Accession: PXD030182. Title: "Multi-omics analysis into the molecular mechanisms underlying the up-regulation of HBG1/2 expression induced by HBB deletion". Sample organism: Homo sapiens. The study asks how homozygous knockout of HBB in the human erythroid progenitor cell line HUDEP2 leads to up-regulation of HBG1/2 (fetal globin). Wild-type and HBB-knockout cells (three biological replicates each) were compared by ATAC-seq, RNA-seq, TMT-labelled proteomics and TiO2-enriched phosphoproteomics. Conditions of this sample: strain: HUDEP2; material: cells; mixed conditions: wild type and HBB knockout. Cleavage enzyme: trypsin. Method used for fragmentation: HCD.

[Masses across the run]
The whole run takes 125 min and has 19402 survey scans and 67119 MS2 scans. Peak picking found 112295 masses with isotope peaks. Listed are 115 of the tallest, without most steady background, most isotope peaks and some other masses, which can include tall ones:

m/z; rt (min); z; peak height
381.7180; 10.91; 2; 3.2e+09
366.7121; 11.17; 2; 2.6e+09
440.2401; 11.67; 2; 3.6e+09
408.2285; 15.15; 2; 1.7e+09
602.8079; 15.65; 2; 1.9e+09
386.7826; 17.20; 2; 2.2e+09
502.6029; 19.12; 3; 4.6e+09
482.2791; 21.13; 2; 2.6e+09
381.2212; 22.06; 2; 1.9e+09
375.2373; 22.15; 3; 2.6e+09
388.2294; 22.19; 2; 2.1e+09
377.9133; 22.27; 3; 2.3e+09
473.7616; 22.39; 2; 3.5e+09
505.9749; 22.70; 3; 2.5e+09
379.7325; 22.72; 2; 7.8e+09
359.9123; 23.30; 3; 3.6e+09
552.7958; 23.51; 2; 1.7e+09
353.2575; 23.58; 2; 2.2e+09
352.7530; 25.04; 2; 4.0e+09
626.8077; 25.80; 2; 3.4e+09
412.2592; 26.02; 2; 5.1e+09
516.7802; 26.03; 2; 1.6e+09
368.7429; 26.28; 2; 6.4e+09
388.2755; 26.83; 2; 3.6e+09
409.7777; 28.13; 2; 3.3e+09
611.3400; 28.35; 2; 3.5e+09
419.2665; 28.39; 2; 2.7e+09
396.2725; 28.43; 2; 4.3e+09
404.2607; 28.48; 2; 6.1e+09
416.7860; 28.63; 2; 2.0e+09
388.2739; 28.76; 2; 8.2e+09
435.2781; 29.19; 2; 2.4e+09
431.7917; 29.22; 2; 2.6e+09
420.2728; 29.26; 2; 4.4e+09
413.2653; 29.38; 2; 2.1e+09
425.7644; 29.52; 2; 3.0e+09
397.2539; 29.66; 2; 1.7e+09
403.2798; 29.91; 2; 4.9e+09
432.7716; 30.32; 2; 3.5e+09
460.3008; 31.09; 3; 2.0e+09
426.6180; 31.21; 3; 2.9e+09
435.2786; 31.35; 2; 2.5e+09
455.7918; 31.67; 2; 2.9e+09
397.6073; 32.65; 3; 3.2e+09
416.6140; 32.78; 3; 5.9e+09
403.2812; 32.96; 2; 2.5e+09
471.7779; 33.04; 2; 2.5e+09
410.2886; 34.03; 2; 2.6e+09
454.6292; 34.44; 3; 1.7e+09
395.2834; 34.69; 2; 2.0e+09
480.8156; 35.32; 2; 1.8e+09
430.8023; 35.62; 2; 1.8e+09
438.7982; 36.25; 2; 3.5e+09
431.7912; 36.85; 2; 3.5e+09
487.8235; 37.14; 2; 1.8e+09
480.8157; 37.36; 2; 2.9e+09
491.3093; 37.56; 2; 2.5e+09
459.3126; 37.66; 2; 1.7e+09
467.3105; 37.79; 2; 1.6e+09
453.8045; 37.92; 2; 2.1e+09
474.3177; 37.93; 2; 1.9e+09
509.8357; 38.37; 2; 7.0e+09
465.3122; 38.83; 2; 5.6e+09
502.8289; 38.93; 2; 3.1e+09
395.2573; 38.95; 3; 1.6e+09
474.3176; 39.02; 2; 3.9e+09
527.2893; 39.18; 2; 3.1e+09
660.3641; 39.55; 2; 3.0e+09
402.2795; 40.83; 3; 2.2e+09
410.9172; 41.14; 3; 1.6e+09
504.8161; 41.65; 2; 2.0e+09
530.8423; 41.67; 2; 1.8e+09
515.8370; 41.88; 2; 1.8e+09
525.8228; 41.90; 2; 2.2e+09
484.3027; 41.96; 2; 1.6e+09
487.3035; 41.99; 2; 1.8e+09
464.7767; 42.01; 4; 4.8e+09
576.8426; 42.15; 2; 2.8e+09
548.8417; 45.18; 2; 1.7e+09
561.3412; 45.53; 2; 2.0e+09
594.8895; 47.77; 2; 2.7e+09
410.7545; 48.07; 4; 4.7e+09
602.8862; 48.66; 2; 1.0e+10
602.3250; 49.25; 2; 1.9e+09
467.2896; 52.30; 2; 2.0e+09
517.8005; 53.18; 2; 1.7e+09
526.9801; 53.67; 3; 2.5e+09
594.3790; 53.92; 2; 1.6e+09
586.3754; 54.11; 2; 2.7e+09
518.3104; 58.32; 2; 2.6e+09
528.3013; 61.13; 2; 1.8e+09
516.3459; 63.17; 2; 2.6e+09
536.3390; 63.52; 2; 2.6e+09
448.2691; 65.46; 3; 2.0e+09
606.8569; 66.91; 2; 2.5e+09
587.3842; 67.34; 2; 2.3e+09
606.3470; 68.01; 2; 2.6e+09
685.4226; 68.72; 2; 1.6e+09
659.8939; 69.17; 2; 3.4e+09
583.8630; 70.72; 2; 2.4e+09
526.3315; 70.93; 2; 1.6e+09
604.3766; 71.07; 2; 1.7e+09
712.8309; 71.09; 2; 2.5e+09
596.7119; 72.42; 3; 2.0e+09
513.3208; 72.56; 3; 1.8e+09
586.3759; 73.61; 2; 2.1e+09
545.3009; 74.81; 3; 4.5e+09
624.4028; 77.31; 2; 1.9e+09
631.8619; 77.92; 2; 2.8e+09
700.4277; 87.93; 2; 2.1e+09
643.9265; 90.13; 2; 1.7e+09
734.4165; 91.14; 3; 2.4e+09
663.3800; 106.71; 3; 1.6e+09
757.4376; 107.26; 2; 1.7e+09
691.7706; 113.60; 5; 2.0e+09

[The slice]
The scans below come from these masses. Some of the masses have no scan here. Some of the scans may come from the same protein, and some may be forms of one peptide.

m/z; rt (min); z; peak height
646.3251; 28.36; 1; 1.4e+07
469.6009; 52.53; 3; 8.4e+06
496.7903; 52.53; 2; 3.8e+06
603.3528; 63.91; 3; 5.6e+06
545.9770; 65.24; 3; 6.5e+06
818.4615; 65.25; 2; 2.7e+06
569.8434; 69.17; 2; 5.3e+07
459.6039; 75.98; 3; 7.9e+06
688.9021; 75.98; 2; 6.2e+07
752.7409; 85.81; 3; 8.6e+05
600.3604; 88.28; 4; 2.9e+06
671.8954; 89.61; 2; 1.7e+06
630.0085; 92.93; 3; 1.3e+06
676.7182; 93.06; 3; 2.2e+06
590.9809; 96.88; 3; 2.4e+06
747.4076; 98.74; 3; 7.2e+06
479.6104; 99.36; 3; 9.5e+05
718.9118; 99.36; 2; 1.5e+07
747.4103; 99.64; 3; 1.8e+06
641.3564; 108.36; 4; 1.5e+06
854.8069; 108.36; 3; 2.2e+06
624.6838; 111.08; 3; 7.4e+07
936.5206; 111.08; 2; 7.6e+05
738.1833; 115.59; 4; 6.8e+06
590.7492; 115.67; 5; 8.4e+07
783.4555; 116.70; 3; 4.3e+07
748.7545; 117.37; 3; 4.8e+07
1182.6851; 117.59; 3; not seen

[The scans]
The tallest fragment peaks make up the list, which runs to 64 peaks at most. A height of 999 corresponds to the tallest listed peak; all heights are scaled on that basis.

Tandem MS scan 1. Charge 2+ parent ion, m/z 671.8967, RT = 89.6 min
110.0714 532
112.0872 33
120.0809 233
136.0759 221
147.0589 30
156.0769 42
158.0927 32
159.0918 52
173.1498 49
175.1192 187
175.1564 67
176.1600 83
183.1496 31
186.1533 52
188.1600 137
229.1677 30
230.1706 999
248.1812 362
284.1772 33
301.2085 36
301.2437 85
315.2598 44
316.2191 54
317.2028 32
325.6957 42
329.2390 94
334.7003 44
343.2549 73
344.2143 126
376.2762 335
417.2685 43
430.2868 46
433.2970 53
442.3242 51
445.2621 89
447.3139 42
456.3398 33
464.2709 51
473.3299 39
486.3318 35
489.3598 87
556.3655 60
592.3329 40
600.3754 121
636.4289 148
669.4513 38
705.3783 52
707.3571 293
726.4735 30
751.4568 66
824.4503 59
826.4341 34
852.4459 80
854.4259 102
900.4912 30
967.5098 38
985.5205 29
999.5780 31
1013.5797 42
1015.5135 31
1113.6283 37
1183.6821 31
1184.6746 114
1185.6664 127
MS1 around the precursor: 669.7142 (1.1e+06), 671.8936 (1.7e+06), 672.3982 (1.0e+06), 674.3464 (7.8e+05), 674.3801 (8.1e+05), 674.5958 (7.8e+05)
Explained peaks:
376.2762: y1 +K(tmt)
489.3598: y2 +I
636.4289: y3 +F
751.4568: y4 +D
999.5780: y6 +TF
344.2143: b1 +(tmt)-N
445.2621: b2 +T
592.3329: b3 +F
707.3571: b4 +D
854.4259: b5 +F
967.5098: b6 +I
316.2191: a1
417.2685: a2
826.4341: a5
120.0809: imm. F
230.1706: tag ion
Proposed sequence: (tmt)-NTFDFIK(tmt)
Posterior probability: 90%
Protein: U5 small nuclear ribonucleoprotein 200 kDa helicase (SNRNP200, O75643)

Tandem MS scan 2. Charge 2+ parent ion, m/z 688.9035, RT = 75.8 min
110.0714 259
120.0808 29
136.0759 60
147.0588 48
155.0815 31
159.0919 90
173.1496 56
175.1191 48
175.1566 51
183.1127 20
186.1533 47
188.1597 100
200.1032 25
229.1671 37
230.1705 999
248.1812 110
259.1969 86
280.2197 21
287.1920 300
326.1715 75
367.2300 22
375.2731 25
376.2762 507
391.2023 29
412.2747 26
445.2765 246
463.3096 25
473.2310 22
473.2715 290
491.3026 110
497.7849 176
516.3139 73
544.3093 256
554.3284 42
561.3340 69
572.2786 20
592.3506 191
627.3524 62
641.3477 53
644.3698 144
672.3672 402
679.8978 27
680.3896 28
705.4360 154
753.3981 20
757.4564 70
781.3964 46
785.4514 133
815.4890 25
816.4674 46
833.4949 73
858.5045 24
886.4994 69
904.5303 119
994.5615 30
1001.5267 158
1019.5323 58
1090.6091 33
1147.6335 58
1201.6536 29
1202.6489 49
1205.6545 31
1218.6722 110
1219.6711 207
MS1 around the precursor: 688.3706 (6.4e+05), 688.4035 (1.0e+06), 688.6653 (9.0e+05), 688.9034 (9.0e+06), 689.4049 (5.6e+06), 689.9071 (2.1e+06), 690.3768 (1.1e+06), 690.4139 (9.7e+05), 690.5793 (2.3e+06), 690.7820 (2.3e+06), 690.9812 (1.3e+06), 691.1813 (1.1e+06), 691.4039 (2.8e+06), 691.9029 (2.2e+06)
Explained peaks:
376.2762: y1 +K(tmt)
491.3026: y2 +D
592.3506: y3 +T
705.4360: y4 +L
833.4949: y5 +Q
904.5303: y6 +A
1090.6091: y7 +W
287.1920: b1 +(tmt)-G
473.2715: b2 +W
544.3093: b3 +A
672.3672: b4 +Q
785.4514: b5 +L
886.4994: b6 +T
1001.5267: b7 +D
815.4890: y5-H2O
816.4674: y5-NH3
259.1969: a1
445.2765: a2
516.3139: a3
644.3698: a4
757.4564: a5
858.5045: a6
679.8978: precursor-H2O²⁺
680.3896: precursor-NH3²⁺
200.1032: internal-AQ
159.0919: imm. W
230.1705: tag ion
Proposed sequence: (tmt)-GWAQLTDK(tmt)
Posterior probability: 99%
Protein: U5 small nuclear ribonucleoprotein 200 kDa helicase (SNRNP200, O75643)

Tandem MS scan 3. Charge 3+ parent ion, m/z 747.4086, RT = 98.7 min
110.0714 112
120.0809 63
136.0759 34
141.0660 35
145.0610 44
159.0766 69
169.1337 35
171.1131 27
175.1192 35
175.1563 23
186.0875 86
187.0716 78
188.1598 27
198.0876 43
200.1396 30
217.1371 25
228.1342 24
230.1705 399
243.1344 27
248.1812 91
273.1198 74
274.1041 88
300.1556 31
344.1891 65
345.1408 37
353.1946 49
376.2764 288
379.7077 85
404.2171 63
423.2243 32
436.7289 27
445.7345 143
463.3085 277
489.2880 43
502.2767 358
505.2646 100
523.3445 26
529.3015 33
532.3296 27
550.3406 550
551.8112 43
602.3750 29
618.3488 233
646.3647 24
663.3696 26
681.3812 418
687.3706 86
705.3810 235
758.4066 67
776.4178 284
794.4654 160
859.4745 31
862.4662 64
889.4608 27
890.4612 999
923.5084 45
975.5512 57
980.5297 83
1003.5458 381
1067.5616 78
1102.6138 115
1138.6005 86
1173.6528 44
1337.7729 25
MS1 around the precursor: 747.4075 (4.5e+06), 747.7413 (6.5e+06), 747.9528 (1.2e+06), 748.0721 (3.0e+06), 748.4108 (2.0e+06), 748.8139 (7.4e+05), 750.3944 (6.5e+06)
Explained peaks:
376.2764: y1 +K[+229.1629]
463.3085: y2 +S
550.3406: y3 +S
681.3812: y4 +M
794.4654: y5 +L
923.5084: y6 +E
980.5297: y7 +G
1067.5616: y8 +S
1138.6005: y9 +A
404.2171: b1 +[+229.1629]-C[+71.0371]
505.2646: b2 +T
618.3488: b3 +L
705.3810: b4 +S
776.4178: b5 +A
890.4612: b6 +N
1003.5458: b7 +L
1102.6138: b8 +V
1173.6528: b9 +A
532.3296: y3-H2O
663.3696: y4-H2O
859.4745: y15-H2O²⁺
687.3706: b4-H2O
758.4066: b5-H2O
862.4662: a6
975.5512: a7
141.0660: internal-SA-H2O
145.0610: internal-SG
159.0766: internal-SA
171.1131: internal-VA
186.0875: internal-AN
187.0716: internal-GE
200.1396: internal-NL-CO
228.1342: internal-NL
243.1344: internal-EL
273.1198: internal-SAN
274.1041: internal-SGE
300.1556: internal-GEL
345.1408: internal-ASGE
230.1705: tag ion
Proposed sequence: [+229.1629]-C[+71.0371]TLSANLVASGELMSSK[+229.1629]
Posterior probability: 90%
Protein: U5 small nuclear ribonucleoprotein 200 kDa helicase (SNRNP200, O75643)

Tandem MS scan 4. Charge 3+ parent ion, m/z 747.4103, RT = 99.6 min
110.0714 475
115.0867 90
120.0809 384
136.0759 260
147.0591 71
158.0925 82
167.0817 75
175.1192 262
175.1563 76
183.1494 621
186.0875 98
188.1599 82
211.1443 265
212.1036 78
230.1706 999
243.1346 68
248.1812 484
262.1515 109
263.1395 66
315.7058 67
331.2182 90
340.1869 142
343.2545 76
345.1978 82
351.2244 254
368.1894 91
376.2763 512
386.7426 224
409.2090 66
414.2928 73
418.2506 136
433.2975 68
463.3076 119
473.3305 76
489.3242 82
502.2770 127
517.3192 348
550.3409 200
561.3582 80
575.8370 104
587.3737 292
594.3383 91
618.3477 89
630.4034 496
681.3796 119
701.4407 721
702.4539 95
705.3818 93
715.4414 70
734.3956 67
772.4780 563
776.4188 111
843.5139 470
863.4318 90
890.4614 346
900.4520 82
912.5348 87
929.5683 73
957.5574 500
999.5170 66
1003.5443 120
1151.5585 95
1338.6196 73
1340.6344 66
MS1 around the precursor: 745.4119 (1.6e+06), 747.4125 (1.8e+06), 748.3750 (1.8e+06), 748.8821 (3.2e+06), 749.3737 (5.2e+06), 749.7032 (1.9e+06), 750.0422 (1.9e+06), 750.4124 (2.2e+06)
The same precursor as scan 3. The peaks in common include scan 3's b4, b5, b6, b7, y1, y2, y3 and y4.
Explained peaks:
376.2763: y1 +K[+229.1629]
463.3076: y2 +S
550.3409: y3 +S
681.3796: y4 +M
618.3477: b3 +[+229.1629]-C[+71.0371]TL
705.3818: b4 +S
776.4188: b5 +A
890.4614: b6 +N
1003.5443: b7 +L
230.1706: tag ion
Proposed sequence: [+229.1629]-C[+71.0371]TLSANLVASGELMSSK[+229.1629]
Posterior probability: 90%
Protein: U5 small nuclear ribonucleoprotein 200 kDa helicase (SNRNP200, O75643)

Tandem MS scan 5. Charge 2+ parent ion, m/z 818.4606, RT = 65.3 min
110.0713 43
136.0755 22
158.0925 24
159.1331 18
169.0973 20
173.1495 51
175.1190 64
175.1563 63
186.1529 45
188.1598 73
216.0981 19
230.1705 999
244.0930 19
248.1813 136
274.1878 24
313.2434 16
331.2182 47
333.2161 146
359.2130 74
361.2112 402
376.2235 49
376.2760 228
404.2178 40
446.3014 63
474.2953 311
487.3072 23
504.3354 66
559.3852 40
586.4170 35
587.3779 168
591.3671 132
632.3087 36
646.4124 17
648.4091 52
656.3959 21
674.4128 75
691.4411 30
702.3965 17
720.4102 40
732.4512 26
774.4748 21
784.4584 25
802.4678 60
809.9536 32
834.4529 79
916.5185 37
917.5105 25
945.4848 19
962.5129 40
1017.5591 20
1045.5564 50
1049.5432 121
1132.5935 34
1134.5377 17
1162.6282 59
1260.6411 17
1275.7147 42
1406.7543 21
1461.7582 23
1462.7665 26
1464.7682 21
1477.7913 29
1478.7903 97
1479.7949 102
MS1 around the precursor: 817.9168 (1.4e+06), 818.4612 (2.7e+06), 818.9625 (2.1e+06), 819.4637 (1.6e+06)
Explained peaks:
376.2760: y1 +K(tmt)
504.3354: y2 +Q
591.3671: y3 +S
720.4102: y4 +E
834.4529: y5 +N
962.5129: y6 +Q
1049.5432: y7 +S
1162.6282: y8 +L
1275.7147: y9 +L
361.2112: b1 +(tmt)-M
474.2953: b2 +L
587.3779: b3 +L
674.4128: b4 +S
802.4678: b5 +Q
916.5185: b6 +N
1045.5564: b7 +E
1132.5935: b8 +S
1260.6411: b9 +Q
487.3072: y2-NH3
702.3965: y4-H2O
945.4848: y6-NH3
656.3959: b4-H2O
784.4584: b5-H2O
333.2161: a1
446.3014: a2
559.3852: a3
646.4124: a4
774.4748: a5
1017.5591: a7
809.9536: precursor-NH3²⁺
216.0981: internal-SQ
244.0930: internal-NE
230.1705: tag ion
Proposed sequence: (tmt)-MLLSQNESQK(tmt)
Posterior probability: 99%
Protein: UPF0711 protein C18orf21 (C18orf21, Q32NC0)

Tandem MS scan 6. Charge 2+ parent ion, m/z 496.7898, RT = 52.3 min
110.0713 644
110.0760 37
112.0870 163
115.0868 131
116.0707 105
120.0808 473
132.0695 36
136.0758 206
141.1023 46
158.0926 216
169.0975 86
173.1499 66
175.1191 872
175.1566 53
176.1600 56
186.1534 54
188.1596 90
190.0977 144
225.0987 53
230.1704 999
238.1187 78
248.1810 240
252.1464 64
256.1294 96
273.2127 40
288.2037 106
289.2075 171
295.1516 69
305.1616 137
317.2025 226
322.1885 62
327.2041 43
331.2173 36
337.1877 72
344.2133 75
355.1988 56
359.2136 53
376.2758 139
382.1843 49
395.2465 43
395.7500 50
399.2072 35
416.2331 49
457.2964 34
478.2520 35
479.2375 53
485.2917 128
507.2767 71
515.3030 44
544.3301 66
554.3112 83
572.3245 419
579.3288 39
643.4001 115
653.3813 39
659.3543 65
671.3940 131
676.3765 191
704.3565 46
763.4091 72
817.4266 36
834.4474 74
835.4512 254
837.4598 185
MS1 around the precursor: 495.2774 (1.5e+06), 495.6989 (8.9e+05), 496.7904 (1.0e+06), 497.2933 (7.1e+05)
Explained peaks:
175.1191: y1 +R
322.1885: y2 +F
579.3288: y5 +ASV
676.3765: y6 +P
317.2025: b1 +(tmt)-S
485.2917: b3 +PA
572.3245: b4 +S
671.3940: b5 +V
158.0926: y1-NH3
305.1616: y2-NH3
659.3543: y6-NH3
554.3112: b4-H2O
653.3813: b5-H2O
289.2075: a1
457.2964: a3
544.3301: a4
643.4001: a5
238.1187: internal-PAS-H2O
256.1294: internal-PAS
355.1988: internal-PASV
112.0870: imm. R-NH3
120.0808: imm. F
230.1704: tag ion
Proposed sequence: (tmt)-SPASVFR
Posterior probability: 98%
Protein: UPF0711 protein C18orf21 (C18orf21, Q32NC0)

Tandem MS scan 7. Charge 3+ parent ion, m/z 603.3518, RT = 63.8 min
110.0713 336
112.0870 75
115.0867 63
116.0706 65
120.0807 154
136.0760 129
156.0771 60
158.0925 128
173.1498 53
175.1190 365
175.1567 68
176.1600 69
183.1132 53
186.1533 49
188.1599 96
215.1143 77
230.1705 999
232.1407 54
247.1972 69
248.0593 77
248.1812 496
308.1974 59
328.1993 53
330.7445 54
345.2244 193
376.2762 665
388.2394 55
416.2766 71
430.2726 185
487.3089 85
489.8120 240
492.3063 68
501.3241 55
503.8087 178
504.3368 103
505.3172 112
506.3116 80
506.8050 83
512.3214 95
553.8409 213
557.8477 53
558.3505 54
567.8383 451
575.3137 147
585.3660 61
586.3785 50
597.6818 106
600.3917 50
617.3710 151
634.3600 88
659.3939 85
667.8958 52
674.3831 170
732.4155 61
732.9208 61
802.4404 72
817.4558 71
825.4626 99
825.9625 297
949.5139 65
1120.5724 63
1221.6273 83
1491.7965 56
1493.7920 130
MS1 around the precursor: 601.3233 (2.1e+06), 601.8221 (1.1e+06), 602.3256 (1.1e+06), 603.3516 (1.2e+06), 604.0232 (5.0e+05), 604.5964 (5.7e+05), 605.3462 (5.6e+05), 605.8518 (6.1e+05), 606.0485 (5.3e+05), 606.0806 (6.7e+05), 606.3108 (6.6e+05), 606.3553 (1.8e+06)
Explained peaks:
175.1190: y1 +R
232.1407: y2 +G
345.2244: y3 +L
575.3137: y5 +TE
674.3831: y6 +V
802.4404: y7 +Q
949.5139: y8 +F
1120.5724: y10 +GN
1221.6273: y11 +T
430.2726: b4²⁺
503.8087: b5²⁺ +F
567.8383: b6²⁺ +Q
617.3710: b7²⁺ +V
667.8958: b8²⁺ +T
732.4155: b9²⁺ +E
158.0925: y1-NH3
215.1143: y2-NH3
328.1993: y3-NH3
597.6818: precursor-NH3³⁺
112.0870: imm. R-NH3
120.0807: imm. F
230.1705: tag ion
732.9208: b9²⁺ M+1
Proposed sequence: (tmt)-K(tmt)TGNFQVTELGR
Posterior probability: 99%
Protein: U5 small nuclear ribonucleoprotein 200 kDa helicase (SNRNP200, O75643)

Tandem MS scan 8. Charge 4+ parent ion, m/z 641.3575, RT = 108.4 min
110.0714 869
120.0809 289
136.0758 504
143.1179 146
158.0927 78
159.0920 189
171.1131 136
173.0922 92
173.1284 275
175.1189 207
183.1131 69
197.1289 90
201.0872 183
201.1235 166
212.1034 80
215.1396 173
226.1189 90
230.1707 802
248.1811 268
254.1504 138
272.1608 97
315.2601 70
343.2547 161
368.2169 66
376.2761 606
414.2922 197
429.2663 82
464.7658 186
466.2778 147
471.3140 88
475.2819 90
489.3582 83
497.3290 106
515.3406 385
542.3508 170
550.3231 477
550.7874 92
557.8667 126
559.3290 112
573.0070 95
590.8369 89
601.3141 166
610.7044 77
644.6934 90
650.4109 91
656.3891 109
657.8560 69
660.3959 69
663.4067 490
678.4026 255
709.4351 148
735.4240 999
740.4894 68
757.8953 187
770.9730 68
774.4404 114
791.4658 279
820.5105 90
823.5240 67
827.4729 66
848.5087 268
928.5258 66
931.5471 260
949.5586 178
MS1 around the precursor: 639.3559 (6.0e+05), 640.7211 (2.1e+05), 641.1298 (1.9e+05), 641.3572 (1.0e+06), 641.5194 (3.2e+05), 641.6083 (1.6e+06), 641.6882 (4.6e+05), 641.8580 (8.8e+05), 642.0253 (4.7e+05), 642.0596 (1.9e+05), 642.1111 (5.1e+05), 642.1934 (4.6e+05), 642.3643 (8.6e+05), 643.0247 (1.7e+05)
Explained peaks:
376.2761: y1 +K[+229.1629]
550.3231: y2 +C[+71.0371]
663.4067: y3 +L
791.4658: y4 +Q
928.5258: y5 +H
464.7658: y5²⁺
550.7874: y7²⁺ +GD
601.3141: y8²⁺ +T
657.8560: y9²⁺ +L
757.8953: y11²⁺ +AE
343.2547: b1 +[+229.1629]-L
414.2922: b2 +A
515.3406: b3 +T
678.4026: b4 +Y
735.4240: b5 +G
848.5087: b6 +I
949.5586: b7 +T
774.4404: y4-NH3
497.3290: b3-H2O
660.3959: b4-H2O
931.5471: b7-H2O
315.2601: a1
650.4109: a4
820.5105: a6
143.1179: internal-GI-CO
171.1131: internal-GI
173.0922: internal-AT
173.1284: internal-TV-CO
183.1131: internal-TV-H2O
197.1289: internal-IT-H2O
201.0872: internal-AE
201.1235: internal-TV
215.1396: internal-IT
254.1504: internal-GIT-H2O
272.1608: internal-GIT
110.0714: imm. H
136.0758: imm. Y
230.1707: tag ion
Proposed sequence: [+229.1629]-LATYGITVAELTGDHQLC[+71.0371]K[+229.1629]
Posterior probability: 90%
Protein: U5 small nuclear ribonucleoprotein 200 kDa helicase (SNRNP200, O75643)

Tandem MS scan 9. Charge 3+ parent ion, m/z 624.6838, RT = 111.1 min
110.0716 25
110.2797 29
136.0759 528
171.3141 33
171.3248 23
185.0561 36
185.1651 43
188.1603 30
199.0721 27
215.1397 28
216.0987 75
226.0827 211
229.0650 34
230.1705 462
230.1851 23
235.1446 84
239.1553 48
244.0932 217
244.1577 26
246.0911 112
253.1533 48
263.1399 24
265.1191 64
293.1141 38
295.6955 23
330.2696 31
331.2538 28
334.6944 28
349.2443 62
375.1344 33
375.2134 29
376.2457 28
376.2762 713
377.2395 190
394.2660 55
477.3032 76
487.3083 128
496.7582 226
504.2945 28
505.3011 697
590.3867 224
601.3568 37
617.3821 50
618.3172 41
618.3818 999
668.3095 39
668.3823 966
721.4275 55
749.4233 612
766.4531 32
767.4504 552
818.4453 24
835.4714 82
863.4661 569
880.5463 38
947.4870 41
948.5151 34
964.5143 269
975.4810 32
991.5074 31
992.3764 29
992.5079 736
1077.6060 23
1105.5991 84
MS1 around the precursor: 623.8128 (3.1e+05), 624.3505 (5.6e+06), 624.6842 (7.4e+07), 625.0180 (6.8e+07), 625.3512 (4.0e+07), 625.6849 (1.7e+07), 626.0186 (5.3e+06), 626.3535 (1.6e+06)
Explained peaks:
376.2762: y1 +K(tmt)
668.3823: y3 +YE
334.6944: y3²⁺
767.4504: y4 +V
377.2395: b1 +(tmt)-F
505.3011: b2 +Q
618.3818: b3 +I
749.4233: b4 +M
863.4661: b5 +N
992.5079: b6 +E
1105.5991: b7 +I
487.3083: y2-H2O
244.1577: y2-H2O²⁺
601.3568: b3-NH3
975.4810: b6-NH3
349.2443: a1
477.3032: a2
590.3867: a3
721.4275: a4
835.4714: a5
964.5143: a6
216.0987: internal-NE-CO
226.0827: internal-NE-H2O
235.1446: internal-VY-CO
244.0932: internal-NE
246.0911: internal-MN
263.1399: internal-VY
265.1191: internal-YE-CO
293.1141: internal-YE
375.1344: internal-MNE
136.0759: imm. Y
230.1705: tag ion
Proposed sequence: (tmt)-FQIMNEIVYEK(tmt)
Posterior probability: 99%
Protein: U5 small nuclear ribonucleoprotein 200 kDa helicase (SNRNP200, O75643)

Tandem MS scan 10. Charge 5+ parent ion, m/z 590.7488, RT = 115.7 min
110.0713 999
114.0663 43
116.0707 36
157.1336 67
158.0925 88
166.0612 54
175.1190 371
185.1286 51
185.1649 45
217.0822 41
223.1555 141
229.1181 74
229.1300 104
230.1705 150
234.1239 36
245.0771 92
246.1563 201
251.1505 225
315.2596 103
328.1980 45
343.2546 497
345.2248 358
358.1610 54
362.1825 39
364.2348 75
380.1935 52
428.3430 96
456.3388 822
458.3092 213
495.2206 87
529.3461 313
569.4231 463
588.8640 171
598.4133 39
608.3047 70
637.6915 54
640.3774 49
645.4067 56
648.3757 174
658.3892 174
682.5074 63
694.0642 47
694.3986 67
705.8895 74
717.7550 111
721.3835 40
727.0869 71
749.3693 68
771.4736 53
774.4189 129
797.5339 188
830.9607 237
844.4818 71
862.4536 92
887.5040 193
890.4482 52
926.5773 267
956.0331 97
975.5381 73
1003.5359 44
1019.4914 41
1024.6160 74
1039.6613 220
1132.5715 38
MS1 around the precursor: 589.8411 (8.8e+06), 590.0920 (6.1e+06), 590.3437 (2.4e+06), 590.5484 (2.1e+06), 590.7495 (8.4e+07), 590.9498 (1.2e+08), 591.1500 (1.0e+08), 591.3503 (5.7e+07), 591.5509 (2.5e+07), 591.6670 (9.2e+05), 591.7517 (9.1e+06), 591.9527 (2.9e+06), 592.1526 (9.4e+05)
Explained peaks:
175.1190: y1 +R
246.1563: y2 +A
345.2248: y3 +V
458.3092: y4 +L
529.3461: y5 +A
658.3892: y6 +E
771.4736: y7 +L
1024.6160: y10 +GPV
648.3757: y12²⁺ +DR
705.8895: y13²⁺ +D
774.4189: y14²⁺ +H
830.9607: y15²⁺ +L
887.5040: y16²⁺ +L
956.0331: y17²⁺ +H
637.6915: y17³⁺
343.2546: b1 +(tmt)-L
456.3388: b2 +I
569.4231: b3 +I
682.5074: b4 +L
797.5339: b5 +D
926.5773: b6 +E
1039.6613: b7 +I
588.8640: b8²⁺ +H
645.4067: b9²⁺ +L
694.0642: b16³⁺
727.0869: b17³⁺ +V
158.0925: y1-NH3
229.1300: y2-NH3
328.1980: y3-NH3
640.3774: y6-H2O
315.2596: a1
428.3430: a2
157.1336: internal-AL-CO
185.1286: internal-AL
217.0822: internal-DE-CO
223.1555: internal-IH-CO
229.1181: internal-LD
245.0771: internal-DE
251.1505: internal-IH
358.1610: internal-LDE
362.1825: internal-EIH-H2O
364.2348: internal-IHL
380.1935: internal-EIH
495.2206: internal-DEIH
110.0713: imm. H
230.1705: tag ion
694.3986: b16³⁺ M+1
Proposed sequence: (tmt)-LIILDEIHLLHDDRGPVLEALVAR
Posterior probability: 99%
Protein: U5 small nuclear ribonucleoprotein 200 kDa helicase (SNRNP200, O75643)

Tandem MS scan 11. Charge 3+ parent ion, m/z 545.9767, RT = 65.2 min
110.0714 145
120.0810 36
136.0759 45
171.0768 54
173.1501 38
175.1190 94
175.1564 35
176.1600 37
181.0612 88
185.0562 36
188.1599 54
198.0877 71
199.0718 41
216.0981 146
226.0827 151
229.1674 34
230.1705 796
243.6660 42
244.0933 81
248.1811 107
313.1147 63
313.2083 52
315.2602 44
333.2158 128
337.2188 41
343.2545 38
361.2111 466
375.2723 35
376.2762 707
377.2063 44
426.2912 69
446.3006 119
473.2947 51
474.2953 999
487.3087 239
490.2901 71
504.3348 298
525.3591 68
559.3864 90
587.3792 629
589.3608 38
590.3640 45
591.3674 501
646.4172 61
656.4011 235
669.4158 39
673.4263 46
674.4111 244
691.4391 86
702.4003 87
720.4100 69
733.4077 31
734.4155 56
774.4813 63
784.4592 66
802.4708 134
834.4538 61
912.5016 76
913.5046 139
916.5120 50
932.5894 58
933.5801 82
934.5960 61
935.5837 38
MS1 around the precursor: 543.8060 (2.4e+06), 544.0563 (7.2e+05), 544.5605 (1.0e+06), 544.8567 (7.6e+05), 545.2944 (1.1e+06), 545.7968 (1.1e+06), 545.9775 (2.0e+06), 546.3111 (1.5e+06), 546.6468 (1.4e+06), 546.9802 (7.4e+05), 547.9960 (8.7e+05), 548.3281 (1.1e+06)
Same neutral mass as scan 5, in a different charge state and at about the same time. Shared peaks include scan 5's b4, b5, b6, y1, y2, y3, y4 and y5.
Explained peaks:
376.2762: y1 +K(tmt)
504.3348: y2 +Q
591.3674: y3 +S
720.4100: y4 +E
834.4538: y5 +N
361.2111: b1 +(tmt)-M
474.2953: b2 +L
587.3792: b3 +L
674.4111: b4 +S
802.4708: b5 +Q
916.5120: b6 +N
487.3087: y2-NH3
702.4003: y4-H2O
656.4011: b4-H2O
784.4592: b5-H2O
333.2158: a1
446.3006: a2
559.3864: a3
646.4172: a4
198.0877: internal-SQ-H2O
216.0981: internal-SQ
226.0827: internal-NE-H2O
244.0933: internal-NE
230.1705: tag ion
Proposed sequence: (tmt)-MLLSQNESQK(tmt)
Posterior probability: 99%
Protein: UPF0711 protein C18orf21 (C18orf21, Q32NC0)

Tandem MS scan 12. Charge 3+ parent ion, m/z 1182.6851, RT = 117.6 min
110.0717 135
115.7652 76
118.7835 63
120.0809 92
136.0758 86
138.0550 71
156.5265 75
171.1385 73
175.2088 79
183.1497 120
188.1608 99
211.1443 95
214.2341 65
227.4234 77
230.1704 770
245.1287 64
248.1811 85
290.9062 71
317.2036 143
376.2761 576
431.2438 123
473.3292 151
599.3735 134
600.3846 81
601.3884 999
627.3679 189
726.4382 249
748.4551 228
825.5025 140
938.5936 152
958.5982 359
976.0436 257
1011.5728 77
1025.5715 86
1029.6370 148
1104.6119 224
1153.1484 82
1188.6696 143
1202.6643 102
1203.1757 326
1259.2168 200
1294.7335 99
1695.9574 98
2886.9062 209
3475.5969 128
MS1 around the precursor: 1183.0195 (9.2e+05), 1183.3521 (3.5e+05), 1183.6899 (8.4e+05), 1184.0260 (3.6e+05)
Explained peaks:
376.2761: y1 +K(tmt)
601.3884: y3 +PQ
748.4551: y4 +F
958.5982: y6 +PL
1029.6370: y7 +A
317.2036: b1 +(tmt)-S
431.2438: b3 +GG
627.3679: b5 +PV
726.4382: b6 +V
825.5025: b7 +V
938.5936: b8 +L
976.0436: b16²⁺
1025.5715: b17²⁺ +V
1104.6119: b19²⁺ +TG
1153.1484: b20²⁺ +P
1202.6643: b21²⁺ +V
1259.2168: b22²⁺ +I
1294.7335: b23²⁺ +A
599.3735: a5
183.1497: internal-PL-CO
211.1443: internal-PL
245.1287: internal-FP
120.0809: imm. F
230.1704: tag ion
Proposed sequence: (tmt)-SGGPVVVLVQLEREEEVTGPVIAPLFPQK(tmt)
Posterior probability: 99%
Protein: U5 small nuclear ribonucleoprotein 200 kDa helicase (SNRNP200, O75643)

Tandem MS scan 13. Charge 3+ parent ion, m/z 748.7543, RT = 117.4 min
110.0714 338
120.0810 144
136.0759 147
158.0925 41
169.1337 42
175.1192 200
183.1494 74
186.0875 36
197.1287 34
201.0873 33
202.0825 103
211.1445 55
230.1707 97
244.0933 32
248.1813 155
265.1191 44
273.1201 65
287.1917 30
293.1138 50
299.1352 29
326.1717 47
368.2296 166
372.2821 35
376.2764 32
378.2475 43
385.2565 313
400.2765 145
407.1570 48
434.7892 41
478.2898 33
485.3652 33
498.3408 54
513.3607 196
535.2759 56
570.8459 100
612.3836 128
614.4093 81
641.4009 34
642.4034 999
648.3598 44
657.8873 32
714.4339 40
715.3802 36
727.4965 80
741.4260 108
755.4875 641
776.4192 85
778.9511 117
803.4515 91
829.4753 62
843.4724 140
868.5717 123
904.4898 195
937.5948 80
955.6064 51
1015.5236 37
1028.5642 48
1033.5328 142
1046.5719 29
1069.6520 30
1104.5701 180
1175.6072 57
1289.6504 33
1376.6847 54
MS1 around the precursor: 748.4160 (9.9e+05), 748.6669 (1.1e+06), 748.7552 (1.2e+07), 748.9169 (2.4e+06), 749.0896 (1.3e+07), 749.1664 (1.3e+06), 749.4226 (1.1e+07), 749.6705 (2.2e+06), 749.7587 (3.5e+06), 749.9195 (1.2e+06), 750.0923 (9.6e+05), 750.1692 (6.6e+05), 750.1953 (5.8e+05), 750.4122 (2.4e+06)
Explained peaks:
175.1192: y1 +R
385.2565: y3 +PI
498.3408: y4 +I
612.3836: y5 +N
741.4260: y6 +E
904.4898: y7 +Y
1033.5328: y8 +E
1104.5701: y9 +A
1175.6072: y10 +A
1289.6504: y11 +N
1376.6847: y12 +S
287.1917: b1 +(tmt)-G
400.2765: b2 +L
513.3607: b3 +I
642.4034: b4 +E
755.4875: b5 +I
868.5717: b6 +I
955.6064: b7 +S
1069.6520: b8 +N
158.0925: y1-NH3
368.2296: y3-NH3
1015.5236: y8-H2O
937.5948: b7-H2O
372.2821: a2
485.3652: a3
614.4093: a4
727.4965: a5
183.1494: internal-IP-CO
186.0875: internal-NA
201.0873: internal-AE
202.0825: internal-SN
211.1445: internal-IP
244.0933: internal-EN
265.1191: internal-EY-CO
273.1201: internal-SNA
293.1138: internal-EY
407.1570: internal-YEN
136.0759: imm. Y
230.1707: tag ion
Proposed sequence: (tmt)-GLIEIISNAAEYENIPIR
Posterior probability: 99%
Protein: U5 small nuclear ribonucleoprotein 200 kDa helicase (SNRNP200, O75643)

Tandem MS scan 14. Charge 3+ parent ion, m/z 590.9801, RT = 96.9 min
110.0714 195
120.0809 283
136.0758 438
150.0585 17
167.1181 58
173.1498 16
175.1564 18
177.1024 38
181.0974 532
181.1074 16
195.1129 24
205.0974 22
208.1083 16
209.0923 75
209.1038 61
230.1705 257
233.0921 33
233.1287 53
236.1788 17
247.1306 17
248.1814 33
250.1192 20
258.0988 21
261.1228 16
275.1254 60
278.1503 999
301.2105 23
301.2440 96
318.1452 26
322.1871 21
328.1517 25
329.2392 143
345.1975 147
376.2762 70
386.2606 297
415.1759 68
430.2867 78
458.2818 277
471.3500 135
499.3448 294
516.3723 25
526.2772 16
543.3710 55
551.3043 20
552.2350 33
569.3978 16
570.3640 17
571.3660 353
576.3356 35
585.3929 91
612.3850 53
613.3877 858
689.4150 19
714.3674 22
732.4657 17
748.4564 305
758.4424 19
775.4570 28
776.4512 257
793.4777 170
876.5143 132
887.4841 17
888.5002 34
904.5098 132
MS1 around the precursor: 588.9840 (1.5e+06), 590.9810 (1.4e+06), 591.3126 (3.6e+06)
Explained peaks:
150.0585: y1 +M
415.1759: y4 +HAG
552.2350: y5 +H
345.1975: b1 +(tmt)-D
458.2818: b2 +L
571.3660: b3 +L
888.5002: b6 +PYG
430.2867: a2
543.3710: a3
318.1452: internal-PYG
322.1871: internal-AIH
110.0714: imm. H
120.0809: imm. F
136.0758: imm. Y
230.1705: tag ion
Proposed sequence: (tmt)-DLLPYGFAIHHAGM
Posterior probability: 70%
Alternatives: another sequence or form 30%
Protein: U5 small nuclear ribonucleoprotein 200 kDa helicase (SNRNP200, O75643), if the peptide is right

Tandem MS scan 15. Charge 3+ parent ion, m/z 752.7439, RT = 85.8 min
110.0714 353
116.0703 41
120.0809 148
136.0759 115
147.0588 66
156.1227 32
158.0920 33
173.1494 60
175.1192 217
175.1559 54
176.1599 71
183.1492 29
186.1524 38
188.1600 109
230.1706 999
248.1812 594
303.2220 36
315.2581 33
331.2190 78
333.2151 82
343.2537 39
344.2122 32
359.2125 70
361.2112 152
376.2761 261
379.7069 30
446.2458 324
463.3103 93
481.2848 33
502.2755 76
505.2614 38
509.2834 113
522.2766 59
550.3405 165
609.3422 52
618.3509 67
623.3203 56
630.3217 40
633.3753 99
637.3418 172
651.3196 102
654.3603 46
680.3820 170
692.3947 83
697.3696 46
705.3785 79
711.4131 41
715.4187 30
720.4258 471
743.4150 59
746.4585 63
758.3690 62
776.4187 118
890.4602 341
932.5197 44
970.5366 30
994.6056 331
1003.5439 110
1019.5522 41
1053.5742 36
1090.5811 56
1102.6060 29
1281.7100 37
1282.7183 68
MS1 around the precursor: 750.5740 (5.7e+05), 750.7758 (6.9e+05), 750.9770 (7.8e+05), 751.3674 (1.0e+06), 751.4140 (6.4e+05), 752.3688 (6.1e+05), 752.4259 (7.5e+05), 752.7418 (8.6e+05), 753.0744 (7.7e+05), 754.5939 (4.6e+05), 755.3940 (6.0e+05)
Against scan 4, this peptide measures about 16.00 Da heavier. Recurring here: that scan's b3, b4, b5, b6, b7, y1, y2 and y3. Shifted by that mass: that scan's y4 to 697.3696.
Explained peaks:
376.2761: y1 +K[+229.1629]
463.3103: y2 +S
550.3405: y3 +S
697.3696: y4 +M[+15.9949]
505.2614: b2 +[+229.1629]-C[+71.0371]T
618.3509: b3 +L
705.3785: b4 +S
776.4187: b5 +A
890.4602: b6 +N
1003.5439: b7 +L
1102.6060: b8 +V
633.3753: y4-CH4SO
746.4585: y5-CH4SO
932.5197: y7-CH4SO
1019.5522: y8-CH4SO
230.1706: tag ion
Proposed sequence: [+229.1629]-C[+71.0371]TLSANLVASGELM[+15.9949]SSK[+229.1629]
Posterior probability: 90%
Protein: U5 small nuclear ribonucleoprotein 200 kDa helicase (SNRNP200, O75643)

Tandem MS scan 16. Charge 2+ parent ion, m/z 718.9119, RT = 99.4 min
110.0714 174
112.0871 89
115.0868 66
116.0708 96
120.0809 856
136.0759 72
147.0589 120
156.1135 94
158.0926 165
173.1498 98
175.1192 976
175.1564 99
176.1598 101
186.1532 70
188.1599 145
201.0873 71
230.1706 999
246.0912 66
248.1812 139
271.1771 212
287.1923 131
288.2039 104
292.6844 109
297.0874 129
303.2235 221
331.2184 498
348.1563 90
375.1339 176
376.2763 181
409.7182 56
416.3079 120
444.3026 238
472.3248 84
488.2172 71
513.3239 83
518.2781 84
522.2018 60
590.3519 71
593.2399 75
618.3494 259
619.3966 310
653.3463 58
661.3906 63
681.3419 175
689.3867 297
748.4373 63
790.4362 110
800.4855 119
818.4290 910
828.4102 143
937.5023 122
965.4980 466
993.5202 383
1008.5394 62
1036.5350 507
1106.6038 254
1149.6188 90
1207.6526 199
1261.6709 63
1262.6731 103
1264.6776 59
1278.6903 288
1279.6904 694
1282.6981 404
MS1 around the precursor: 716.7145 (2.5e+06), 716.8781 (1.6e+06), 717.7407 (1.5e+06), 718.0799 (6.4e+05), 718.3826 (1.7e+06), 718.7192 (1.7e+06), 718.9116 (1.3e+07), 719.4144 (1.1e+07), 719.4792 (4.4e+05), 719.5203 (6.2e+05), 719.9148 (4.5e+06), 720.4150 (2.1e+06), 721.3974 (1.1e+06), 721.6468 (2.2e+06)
Explained peaks:
175.1192: y1 +R
288.2039: y2 +L
472.3248: y4 +AI
619.3966: y5 +F
748.4373: y6 +E
993.5202: y8 +C[+71.0371]A
1106.6038: y9 +I
331.2184: b1 +[+229.1629]-T
444.3026: b2 +I
618.3494: b3 +C[+71.0371]
689.3867: b4 +A
818.4290: b5 +E
965.4980: b6 +F
1036.5350: b7 +A
1149.6188: b8 +I
158.0926: y1-NH3
271.1771: y2-NH3
303.2235: a1
416.3079: a2
590.3519: a3
661.3906: a4
790.4362: a5
937.5023: a6
1008.5394: a7
201.0873: internal-AE
246.0912: internal-C[+71.0371]A
348.1563: internal-AEF
375.1339: internal-C[+71.0371]AE
488.2172: internal-IC[+71.0371]AE
522.2018: internal-C[+71.0371]AEF
112.0871: imm. R-NH3
120.0809: imm. F
230.1706: tag ion
Proposed sequence: [+229.1629]-TIC[+71.0371]AEFAILR
Posterior probability: 90%
Protein: U5 small nuclear ribonucleoprotein 200 kDa helicase (SNRNP200, O75643)

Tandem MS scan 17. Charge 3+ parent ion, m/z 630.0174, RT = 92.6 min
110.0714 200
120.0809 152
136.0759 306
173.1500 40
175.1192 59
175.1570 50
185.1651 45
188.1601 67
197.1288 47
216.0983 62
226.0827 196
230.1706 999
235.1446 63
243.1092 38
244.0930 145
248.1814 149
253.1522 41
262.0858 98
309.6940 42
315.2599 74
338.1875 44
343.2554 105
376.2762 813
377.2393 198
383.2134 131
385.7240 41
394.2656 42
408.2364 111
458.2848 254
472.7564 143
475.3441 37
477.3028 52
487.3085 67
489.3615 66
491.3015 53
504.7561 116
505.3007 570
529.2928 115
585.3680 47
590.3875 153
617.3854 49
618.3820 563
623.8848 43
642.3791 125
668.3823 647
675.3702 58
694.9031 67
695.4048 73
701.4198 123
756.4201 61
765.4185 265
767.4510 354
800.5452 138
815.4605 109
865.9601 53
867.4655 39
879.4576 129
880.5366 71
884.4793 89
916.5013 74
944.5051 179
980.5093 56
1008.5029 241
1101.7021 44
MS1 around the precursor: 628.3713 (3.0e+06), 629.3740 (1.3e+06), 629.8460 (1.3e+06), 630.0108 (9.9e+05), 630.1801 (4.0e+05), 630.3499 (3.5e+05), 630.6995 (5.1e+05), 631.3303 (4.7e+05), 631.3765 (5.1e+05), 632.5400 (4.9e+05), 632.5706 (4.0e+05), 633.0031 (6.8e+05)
Against scan 9, the neutral mass is about 16.00 Da heavier. Shared peaks include that scan's b1, b2, b3, y1, y3 and y4. Shifted by that mass: that scan's b4 to 765.4185, b5 to 879.4576, b6 to 1008.5029.
Explained peaks:
376.2762: y1 +K(tmt)
668.3823: y3 +YE
767.4510: y4 +V
880.5366: y5 +I
377.2393: b1 +(tmt)-F
505.3007: b2 +Q
618.3820: b3 +I
765.4185: b4 +M(ox)
879.4576: b5 +N
1008.5029: b6 +E
487.3085: y2-H2O
701.4198: b4-CH4SO
815.4605: b5-CH4SO
944.5051: b6-CH4SO
477.3028: a2
590.3875: a3
980.5093: a6
216.0983: internal-NE-CO
226.0827: internal-NE-H2O
244.0930: internal-NE
262.0858: internal-M(ox)N
120.0809: imm. F
136.0759: imm. Y
230.1706: tag ion
Proposed sequence: (tmt)-FQIM(ox)NEIVYEK(tmt)
Posterior probability: 99%
Protein: U5 small nuclear ribonucleoprotein 200 kDa helicase (SNRNP200, O75643)

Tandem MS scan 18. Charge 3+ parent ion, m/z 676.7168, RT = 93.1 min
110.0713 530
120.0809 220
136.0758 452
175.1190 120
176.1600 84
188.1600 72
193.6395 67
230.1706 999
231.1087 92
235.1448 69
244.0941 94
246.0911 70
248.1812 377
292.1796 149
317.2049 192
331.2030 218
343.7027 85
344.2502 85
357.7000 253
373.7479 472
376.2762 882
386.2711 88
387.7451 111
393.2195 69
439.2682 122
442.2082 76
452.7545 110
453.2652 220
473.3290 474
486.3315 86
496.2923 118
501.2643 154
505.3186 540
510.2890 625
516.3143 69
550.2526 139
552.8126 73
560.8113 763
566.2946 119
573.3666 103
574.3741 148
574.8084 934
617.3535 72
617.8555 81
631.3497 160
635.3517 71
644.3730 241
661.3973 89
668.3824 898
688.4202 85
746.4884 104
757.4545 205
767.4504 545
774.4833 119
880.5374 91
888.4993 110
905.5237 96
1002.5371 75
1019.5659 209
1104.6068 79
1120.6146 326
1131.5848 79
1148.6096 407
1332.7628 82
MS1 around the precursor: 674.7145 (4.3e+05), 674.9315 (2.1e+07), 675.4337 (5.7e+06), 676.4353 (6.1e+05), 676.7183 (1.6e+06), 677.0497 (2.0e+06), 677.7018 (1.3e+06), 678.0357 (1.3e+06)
Compared with scan 9, the neutral mass is about 156.10 Da heavier. The peaks in common include that scan's y1, y3 and y4. Shifted by that mass: scan 9's b2 to 661.3973 (b3 here), b3 to 774.4833 (b4 here), b4 to 905.5237 (b5 here), b5 to 1019.5659 (b6 here), b6 to 1148.6096 (b7 here).
Explained peaks:
376.2762: y1 +K(tmt)
505.3186: y2 +E
668.3824: y3 +Y
767.4504: y4 +V
880.5374: y5 +I
386.2711: b1 +(tmt)-R
193.6395: b1²⁺
661.3973: b3 +FQ
331.2030: b3²⁺
774.4833: b4 +I
387.7451: b4²⁺
905.5237: b5 +M
453.2652: b5²⁺
1019.5659: b6 +N
510.2890: b6²⁺
1148.6096: b7 +E
574.8084: b7²⁺
631.3497: b8²⁺ +I
496.2923: y6-H2O²⁺
516.3143: b2-NH3
644.3730: b3-NH3
757.4545: b4-NH3
888.4993: b5-NH3
1002.5371: b6-NH3
1131.5848: b7-NH3
566.2946: b7-NH3²⁺
746.4884: a4
1120.6146: a7
244.0941: internal-NE
246.0911: internal-MN
120.0809: imm. F
136.0758: imm. Y
230.1706: tag ion
Proposed sequence: (tmt)-RFQIMNEIVYEK(tmt)
Posterior probability: 99%
Protein: U5 small nuclear ribonucleoprotein 200 kDa helicase (SNRNP200, O75643)

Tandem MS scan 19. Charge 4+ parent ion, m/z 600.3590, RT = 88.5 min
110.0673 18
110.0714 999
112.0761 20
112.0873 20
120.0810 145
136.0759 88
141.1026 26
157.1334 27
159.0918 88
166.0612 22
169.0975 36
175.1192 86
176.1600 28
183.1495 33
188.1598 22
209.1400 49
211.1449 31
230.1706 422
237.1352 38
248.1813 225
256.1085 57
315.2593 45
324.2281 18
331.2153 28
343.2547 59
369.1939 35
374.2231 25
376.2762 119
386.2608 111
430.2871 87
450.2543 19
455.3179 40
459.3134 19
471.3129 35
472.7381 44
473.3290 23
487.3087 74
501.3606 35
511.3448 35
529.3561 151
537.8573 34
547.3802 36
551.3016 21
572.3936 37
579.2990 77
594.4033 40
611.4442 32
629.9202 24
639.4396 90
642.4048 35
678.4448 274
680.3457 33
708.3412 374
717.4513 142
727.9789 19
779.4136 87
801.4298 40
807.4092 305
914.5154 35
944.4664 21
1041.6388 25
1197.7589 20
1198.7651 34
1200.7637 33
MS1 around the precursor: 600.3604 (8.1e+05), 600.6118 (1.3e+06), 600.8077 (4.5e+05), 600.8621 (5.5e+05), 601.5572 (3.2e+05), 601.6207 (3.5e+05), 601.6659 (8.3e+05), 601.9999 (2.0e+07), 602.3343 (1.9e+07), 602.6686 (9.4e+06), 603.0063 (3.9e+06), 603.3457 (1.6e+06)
Explained peaks:
717.4513: y4
537.8573: y5²⁺ +K(tmt)
594.4033: y6²⁺ +L
629.9202: y7²⁺ +A
678.4448: y8²⁺ +P
727.9789: y9²⁺ +V
450.2543: b2 +(tmt)-GY
579.2990: b3 +E
708.3412: b4 +E
807.4092: b5 +V
944.4664: b6 +H
472.7381: b6²⁺
551.3016: a3
680.3457: a4
779.4136: a5
141.1026: internal-PA-CO
169.0975: internal-PA
209.1400: internal-VH-CO
237.1352: internal-VH
455.3179: internal-K(tmt)P
639.4396: internal-PALK(tmt)
110.0714: imm. H
120.0810: imm. F
136.0759: imm. Y
230.1706: tag ion
Proposed sequence: (tmt)-GYEEVHVPALK(tmt)PK(tmt)PF
Posterior probability: 99%
Protein: U5 small nuclear ribonucleoprotein 200 kDa helicase (SNRNP200, O75643)

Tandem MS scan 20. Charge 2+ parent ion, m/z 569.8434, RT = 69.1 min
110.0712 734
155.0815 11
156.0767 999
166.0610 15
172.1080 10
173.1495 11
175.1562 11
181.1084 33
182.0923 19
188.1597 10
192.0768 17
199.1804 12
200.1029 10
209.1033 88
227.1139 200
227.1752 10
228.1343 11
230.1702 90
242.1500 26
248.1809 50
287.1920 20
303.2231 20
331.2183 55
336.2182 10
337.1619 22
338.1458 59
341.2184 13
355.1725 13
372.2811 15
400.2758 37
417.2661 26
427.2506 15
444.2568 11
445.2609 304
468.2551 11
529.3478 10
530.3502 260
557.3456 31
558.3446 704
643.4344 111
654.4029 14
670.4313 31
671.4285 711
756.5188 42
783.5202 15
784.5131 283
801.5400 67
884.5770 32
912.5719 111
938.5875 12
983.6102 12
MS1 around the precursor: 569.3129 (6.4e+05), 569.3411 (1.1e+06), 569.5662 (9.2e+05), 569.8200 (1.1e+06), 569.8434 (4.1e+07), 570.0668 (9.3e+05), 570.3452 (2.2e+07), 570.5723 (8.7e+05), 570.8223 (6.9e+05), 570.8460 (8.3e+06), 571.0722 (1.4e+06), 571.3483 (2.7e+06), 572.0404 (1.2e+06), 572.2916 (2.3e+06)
Explained peaks:
156.0767: y1 +H
227.1139: y2 +A
355.1725: y3 +Q
468.2551: y4 +L
331.2183: b1 +(tmt)-T
445.2609: b2 +N
558.3446: b3 +L
671.4285: b4 +L
784.5131: b5 +L
912.5719: b6 +Q
983.6102: b7 +A
209.1033: y2-H2O
337.1619: y3-H2O
338.1458: y3-NH3
427.2506: b2-H2O
654.4029: b4-NH3
303.2231: a1
417.2661: a2
530.3502: a3
643.4344: a4
756.5188: a5
884.5770: a6
172.1080: internal-QA-CO
199.1804: internal-LL-CO
200.1029: internal-QA
227.1752: internal-LL
228.1343: internal-NL
242.1500: internal-LQ
341.2184: internal-NLL
110.0712: imm. H
230.1702: tag ion
Proposed sequence: (tmt)-TNLLLQAH
Posterior probability: 99%
Protein: U5 small nuclear ribonucleoprotein 200 kDa helicase (SNRNP200, O75643)

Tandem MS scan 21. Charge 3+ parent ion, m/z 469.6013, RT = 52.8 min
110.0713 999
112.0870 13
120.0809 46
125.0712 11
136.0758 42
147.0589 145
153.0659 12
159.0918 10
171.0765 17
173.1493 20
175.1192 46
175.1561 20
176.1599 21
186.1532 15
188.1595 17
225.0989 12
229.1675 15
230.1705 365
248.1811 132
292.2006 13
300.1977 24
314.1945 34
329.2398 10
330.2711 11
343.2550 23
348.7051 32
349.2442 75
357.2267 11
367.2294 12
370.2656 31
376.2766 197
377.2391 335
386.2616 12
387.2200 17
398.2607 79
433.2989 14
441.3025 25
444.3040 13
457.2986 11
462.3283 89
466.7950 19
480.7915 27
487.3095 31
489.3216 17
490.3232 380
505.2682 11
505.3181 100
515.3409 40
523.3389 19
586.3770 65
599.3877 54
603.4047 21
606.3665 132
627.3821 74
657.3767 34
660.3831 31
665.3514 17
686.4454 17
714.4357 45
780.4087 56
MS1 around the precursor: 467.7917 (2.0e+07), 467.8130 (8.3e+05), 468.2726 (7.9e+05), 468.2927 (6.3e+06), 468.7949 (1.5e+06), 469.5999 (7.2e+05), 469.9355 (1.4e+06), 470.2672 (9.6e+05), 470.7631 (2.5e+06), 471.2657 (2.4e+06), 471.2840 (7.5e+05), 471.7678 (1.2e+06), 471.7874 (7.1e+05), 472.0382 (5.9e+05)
Explained peaks:
376.2766: y1 +K[+229.1629]
505.3181: y2 +E
606.3665: y3 +T
780.4087: y4 +C[+71.0371]
377.2391: b1 +[+229.1629]-F
490.3232: b2 +L
627.3821: b3 +H
314.1945: b3²⁺
487.3095: y2-H2O
349.2442: a1
462.3283: a2
599.3877: a3
110.0713: imm. H
120.0809: imm. F
230.1705: tag ion
Proposed sequence: [+229.1629]-FLHC[+71.0371]TEK[+229.1629]
Posterior probability: 90%
Protein: U5 small nuclear ribonucleoprotein 200 kDa helicase (SNRNP200, O75643)

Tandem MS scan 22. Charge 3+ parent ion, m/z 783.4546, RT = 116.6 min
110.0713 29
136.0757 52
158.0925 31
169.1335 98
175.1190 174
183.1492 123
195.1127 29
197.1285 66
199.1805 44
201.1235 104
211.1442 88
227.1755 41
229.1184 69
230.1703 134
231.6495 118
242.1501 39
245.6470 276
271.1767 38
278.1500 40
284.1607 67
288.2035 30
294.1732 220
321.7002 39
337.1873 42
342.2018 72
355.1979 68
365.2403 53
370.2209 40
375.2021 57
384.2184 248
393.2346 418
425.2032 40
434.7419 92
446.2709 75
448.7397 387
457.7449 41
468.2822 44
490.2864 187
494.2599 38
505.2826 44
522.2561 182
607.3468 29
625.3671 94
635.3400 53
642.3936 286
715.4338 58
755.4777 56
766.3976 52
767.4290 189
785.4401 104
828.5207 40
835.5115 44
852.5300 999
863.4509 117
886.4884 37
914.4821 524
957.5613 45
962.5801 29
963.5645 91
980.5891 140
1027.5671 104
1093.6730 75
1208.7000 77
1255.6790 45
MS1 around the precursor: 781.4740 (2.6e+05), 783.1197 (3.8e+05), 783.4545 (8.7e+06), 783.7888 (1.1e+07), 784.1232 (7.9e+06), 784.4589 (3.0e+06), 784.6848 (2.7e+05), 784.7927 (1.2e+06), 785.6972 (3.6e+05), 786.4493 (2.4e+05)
Explained peaks:
175.1190: y1 +R
288.2035: y2 +L
446.2709: y4 +SA
642.3936: y6 +PV
321.7002: y6²⁺
755.4777: y7 +L
852.5300: y8 +P
980.5891: y9 +Q
1093.6730: y10 +L
1208.7000: y11 +D
393.2346: b1 +(tmt)-Y
490.2864: b2 +P
785.4401: b5 +PPT
914.4821: b6 +E
1027.5671: b7 +L
1255.6790: b9 +LD
158.0925: y1-NH3
271.1767: y2-NH3
625.3671: y6-NH3
835.5115: y8-NH3
962.5801: y9-H2O
963.5645: y9-NH3
767.4290: b5-H2O
365.2403: a1
886.4884: a6
169.1335: internal-PV-CO
183.1492: internal-PL-CO
195.1127: internal-PP
197.1285: internal-PV
199.1805: internal-LL-CO
201.1235: internal-LD-CO
211.1442: internal-PL
227.1755: internal-LL
229.1184: internal-LD
242.1501: internal-LQ
284.1607: internal-PVS
342.2018: internal-LLD
355.1979: internal-PVSA
425.2032: internal-PPTE
468.2822: internal-PVSAL
522.2561: internal-PPPTE
635.3400: internal-PPPTEL
136.0757: imm. Y
230.1703: tag ion
Proposed sequence: (tmt)-YPPPTELLDLQPLPVSALR
Posterior probability: 99%
Protein: U5 small nuclear ribonucleoprotein 200 kDa helicase (SNRNP200, O75643)

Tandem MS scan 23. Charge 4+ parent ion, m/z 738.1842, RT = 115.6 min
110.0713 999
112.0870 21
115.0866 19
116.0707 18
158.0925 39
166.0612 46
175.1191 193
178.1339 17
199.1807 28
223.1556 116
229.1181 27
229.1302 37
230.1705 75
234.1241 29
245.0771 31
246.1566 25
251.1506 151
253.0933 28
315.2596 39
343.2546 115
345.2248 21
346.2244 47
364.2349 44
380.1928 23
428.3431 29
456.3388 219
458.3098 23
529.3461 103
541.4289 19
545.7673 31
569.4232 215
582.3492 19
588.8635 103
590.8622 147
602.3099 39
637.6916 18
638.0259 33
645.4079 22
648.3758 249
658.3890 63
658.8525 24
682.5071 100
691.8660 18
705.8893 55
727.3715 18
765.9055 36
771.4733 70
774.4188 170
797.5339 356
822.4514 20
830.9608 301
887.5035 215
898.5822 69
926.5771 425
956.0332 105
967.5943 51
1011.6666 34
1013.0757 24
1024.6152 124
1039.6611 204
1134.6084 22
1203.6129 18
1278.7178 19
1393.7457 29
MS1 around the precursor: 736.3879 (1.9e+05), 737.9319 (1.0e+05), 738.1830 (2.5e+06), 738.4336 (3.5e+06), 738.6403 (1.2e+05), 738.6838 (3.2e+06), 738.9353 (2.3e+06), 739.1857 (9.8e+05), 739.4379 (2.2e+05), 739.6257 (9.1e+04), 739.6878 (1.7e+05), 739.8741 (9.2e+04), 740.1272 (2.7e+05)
The same neutral mass as scan 10, in a different charge state and at about the same time. Shared peaks include scan 10's y10, y12²⁺, y13²⁺, y14²⁺, y15²⁺, y16²⁺, y17²⁺ and y17³⁺.
Explained peaks:
175.1191: y1 +R
246.1566: y2 +A
345.2248: y3 +V
458.3098: y4 +L
529.3461: y5 +A
658.3890: y6 +E
771.4733: y7 +L
967.5943: y9 +PV
1024.6152: y10 +G
590.8622: y11²⁺ +R
648.3758: y12²⁺ +D
705.8893: y13²⁺ +D
774.4188: y14²⁺ +H
830.9608: y15²⁺ +L
887.5035: y16²⁺ +L
956.0332: y17²⁺ +H
637.6916: y17³⁺
1134.6084: y20²⁺ +DEI
343.2546: b1 +(tmt)-L
456.3388: b2 +I
569.4232: b3 +I
682.5071: b4 +L
797.5339: b5 +D
926.5771: b6 +E
1039.6611: b7 +I
588.8635: b8²⁺ +H
645.4079: b9²⁺ +L
158.0925: y1-NH3
229.1302: y2-NH3
582.3492: y11-NH3²⁺
1278.7178: y12-NH3
1393.7457: y13-NH3
765.9055: y14-NH3²⁺
822.4514: y15-NH3²⁺
315.2596: a1
428.3431: a2
541.4289: a3
898.5822: a6
1011.6666: a7
223.1556: internal-IH-CO
229.1181: internal-LD
245.0771: internal-DE
251.1506: internal-IH
253.0933: internal-HD
364.2349: internal-IHL
380.1928: internal-EIH
110.0713: imm. H
112.0870: imm. R-NH3
230.1705: tag ion
638.0259: y17³⁺ M+1
Proposed sequence: (tmt)-LIILDEIHLLHDDRGPVLEALVAR
Posterior probability: 99%
Protein: U5 small nuclear ribonucleoprotein 200 kDa helicase (SNRNP200, O75643)

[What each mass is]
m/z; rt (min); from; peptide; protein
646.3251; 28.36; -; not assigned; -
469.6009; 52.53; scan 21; [+229.1629]-FLHC[+71.0371]TEK[+229.1629]; SNRNP200
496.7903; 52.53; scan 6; (tmt)-SPASVFR; C18orf21
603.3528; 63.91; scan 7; (tmt)-K(tmt)TGNFQVTELGR; SNRNP200
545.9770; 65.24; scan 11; (tmt)-MLLSQNESQK(tmt); C18orf21
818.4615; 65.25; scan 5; (tmt)-MLLSQNESQK(tmt); C18orf21
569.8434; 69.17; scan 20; (tmt)-TNLLLQAH; SNRNP200
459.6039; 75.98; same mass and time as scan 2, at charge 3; (tmt)-GWAQLTDK(tmt); SNRNP200
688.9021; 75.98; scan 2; (tmt)-GWAQLTDK(tmt); SNRNP200
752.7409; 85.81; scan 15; [+229.1629]-C[+71.0371]TLSANLVASGELM[+15.9949]SSK[+229.1629]; SNRNP200
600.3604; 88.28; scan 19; (tmt)-GYEEVHVPALK(tmt)PK(tmt)PF; SNRNP200
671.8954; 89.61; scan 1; (tmt)-NTFDFIK(tmt); SNRNP200
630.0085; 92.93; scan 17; (tmt)-FQIM(ox)NEIVYEK(tmt); SNRNP200
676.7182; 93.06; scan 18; (tmt)-RFQIMNEIVYEK(tmt); SNRNP200
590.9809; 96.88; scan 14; (tmt)-DLLPYGFAIHHAGM (uncertain); SNRNP200, if the peptide is right
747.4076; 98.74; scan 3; [+229.1629]-C[+71.0371]TLSANLVASGELMSSK[+229.1629]; SNRNP200
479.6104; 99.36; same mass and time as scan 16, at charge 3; [+229.1629]-TIC[+71.0371]AEFAILR; SNRNP200
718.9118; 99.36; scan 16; [+229.1629]-TIC[+71.0371]AEFAILR; SNRNP200
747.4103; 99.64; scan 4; [+229.1629]-C[+71.0371]TLSANLVASGELMSSK[+229.1629]; SNRNP200
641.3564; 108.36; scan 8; [+229.1629]-LATYGITVAELTGDHQLC[+71.0371]K[+229.1629]; SNRNP200
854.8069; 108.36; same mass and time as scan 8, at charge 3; [+229.1629]-LATYGITVAELTGDHQLC[+71.0371]K[+229.1629]; SNRNP200
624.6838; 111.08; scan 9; (tmt)-FQIMNEIVYEK(tmt); SNRNP200
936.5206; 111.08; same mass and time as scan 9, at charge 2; (tmt)-FQIMNEIVYEK(tmt); SNRNP200
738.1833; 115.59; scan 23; (tmt)-LIILDEIHLLHDDRGPVLEALVAR; SNRNP200
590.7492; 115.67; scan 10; (tmt)-LIILDEIHLLHDDRGPVLEALVAR; SNRNP200
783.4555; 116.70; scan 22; (tmt)-YPPPTELLDLQPLPVSALR; SNRNP200
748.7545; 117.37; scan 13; (tmt)-GLIEIISNAAEYENIPIR; SNRNP200
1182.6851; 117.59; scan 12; (tmt)-SGGPVVVLVQLEREEEVTGPVIAPLFPQK(tmt); SNRNP200

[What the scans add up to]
- Scans 1, 2, 3, 4, 7, 8, 9, 10, 12, 13, 15, 16, 17, 18, 19, 20, 21, 22 and 23: 15 peptides of U5 small nuclear ribonucleoprotein 200 kDa helicase (SNRNP200, O75643). These scans cover residues 238-254, 313-319, 441-455, 559-577, 611-634, 700-711, 975-986, 1103-1110, 1295-1313, 1357-1366, 1589-1595, 1844-1861, 1891-1898 and 2031-2059 of its 2136 residues. Scan 14 may belong here too.
- Scans 5, 6 and 11: 2 peptides of UPF0711 protein C18orf21 (C18orf21, Q32NC0). These scans cover residues 158-164 and 192-201 of its 220 residues.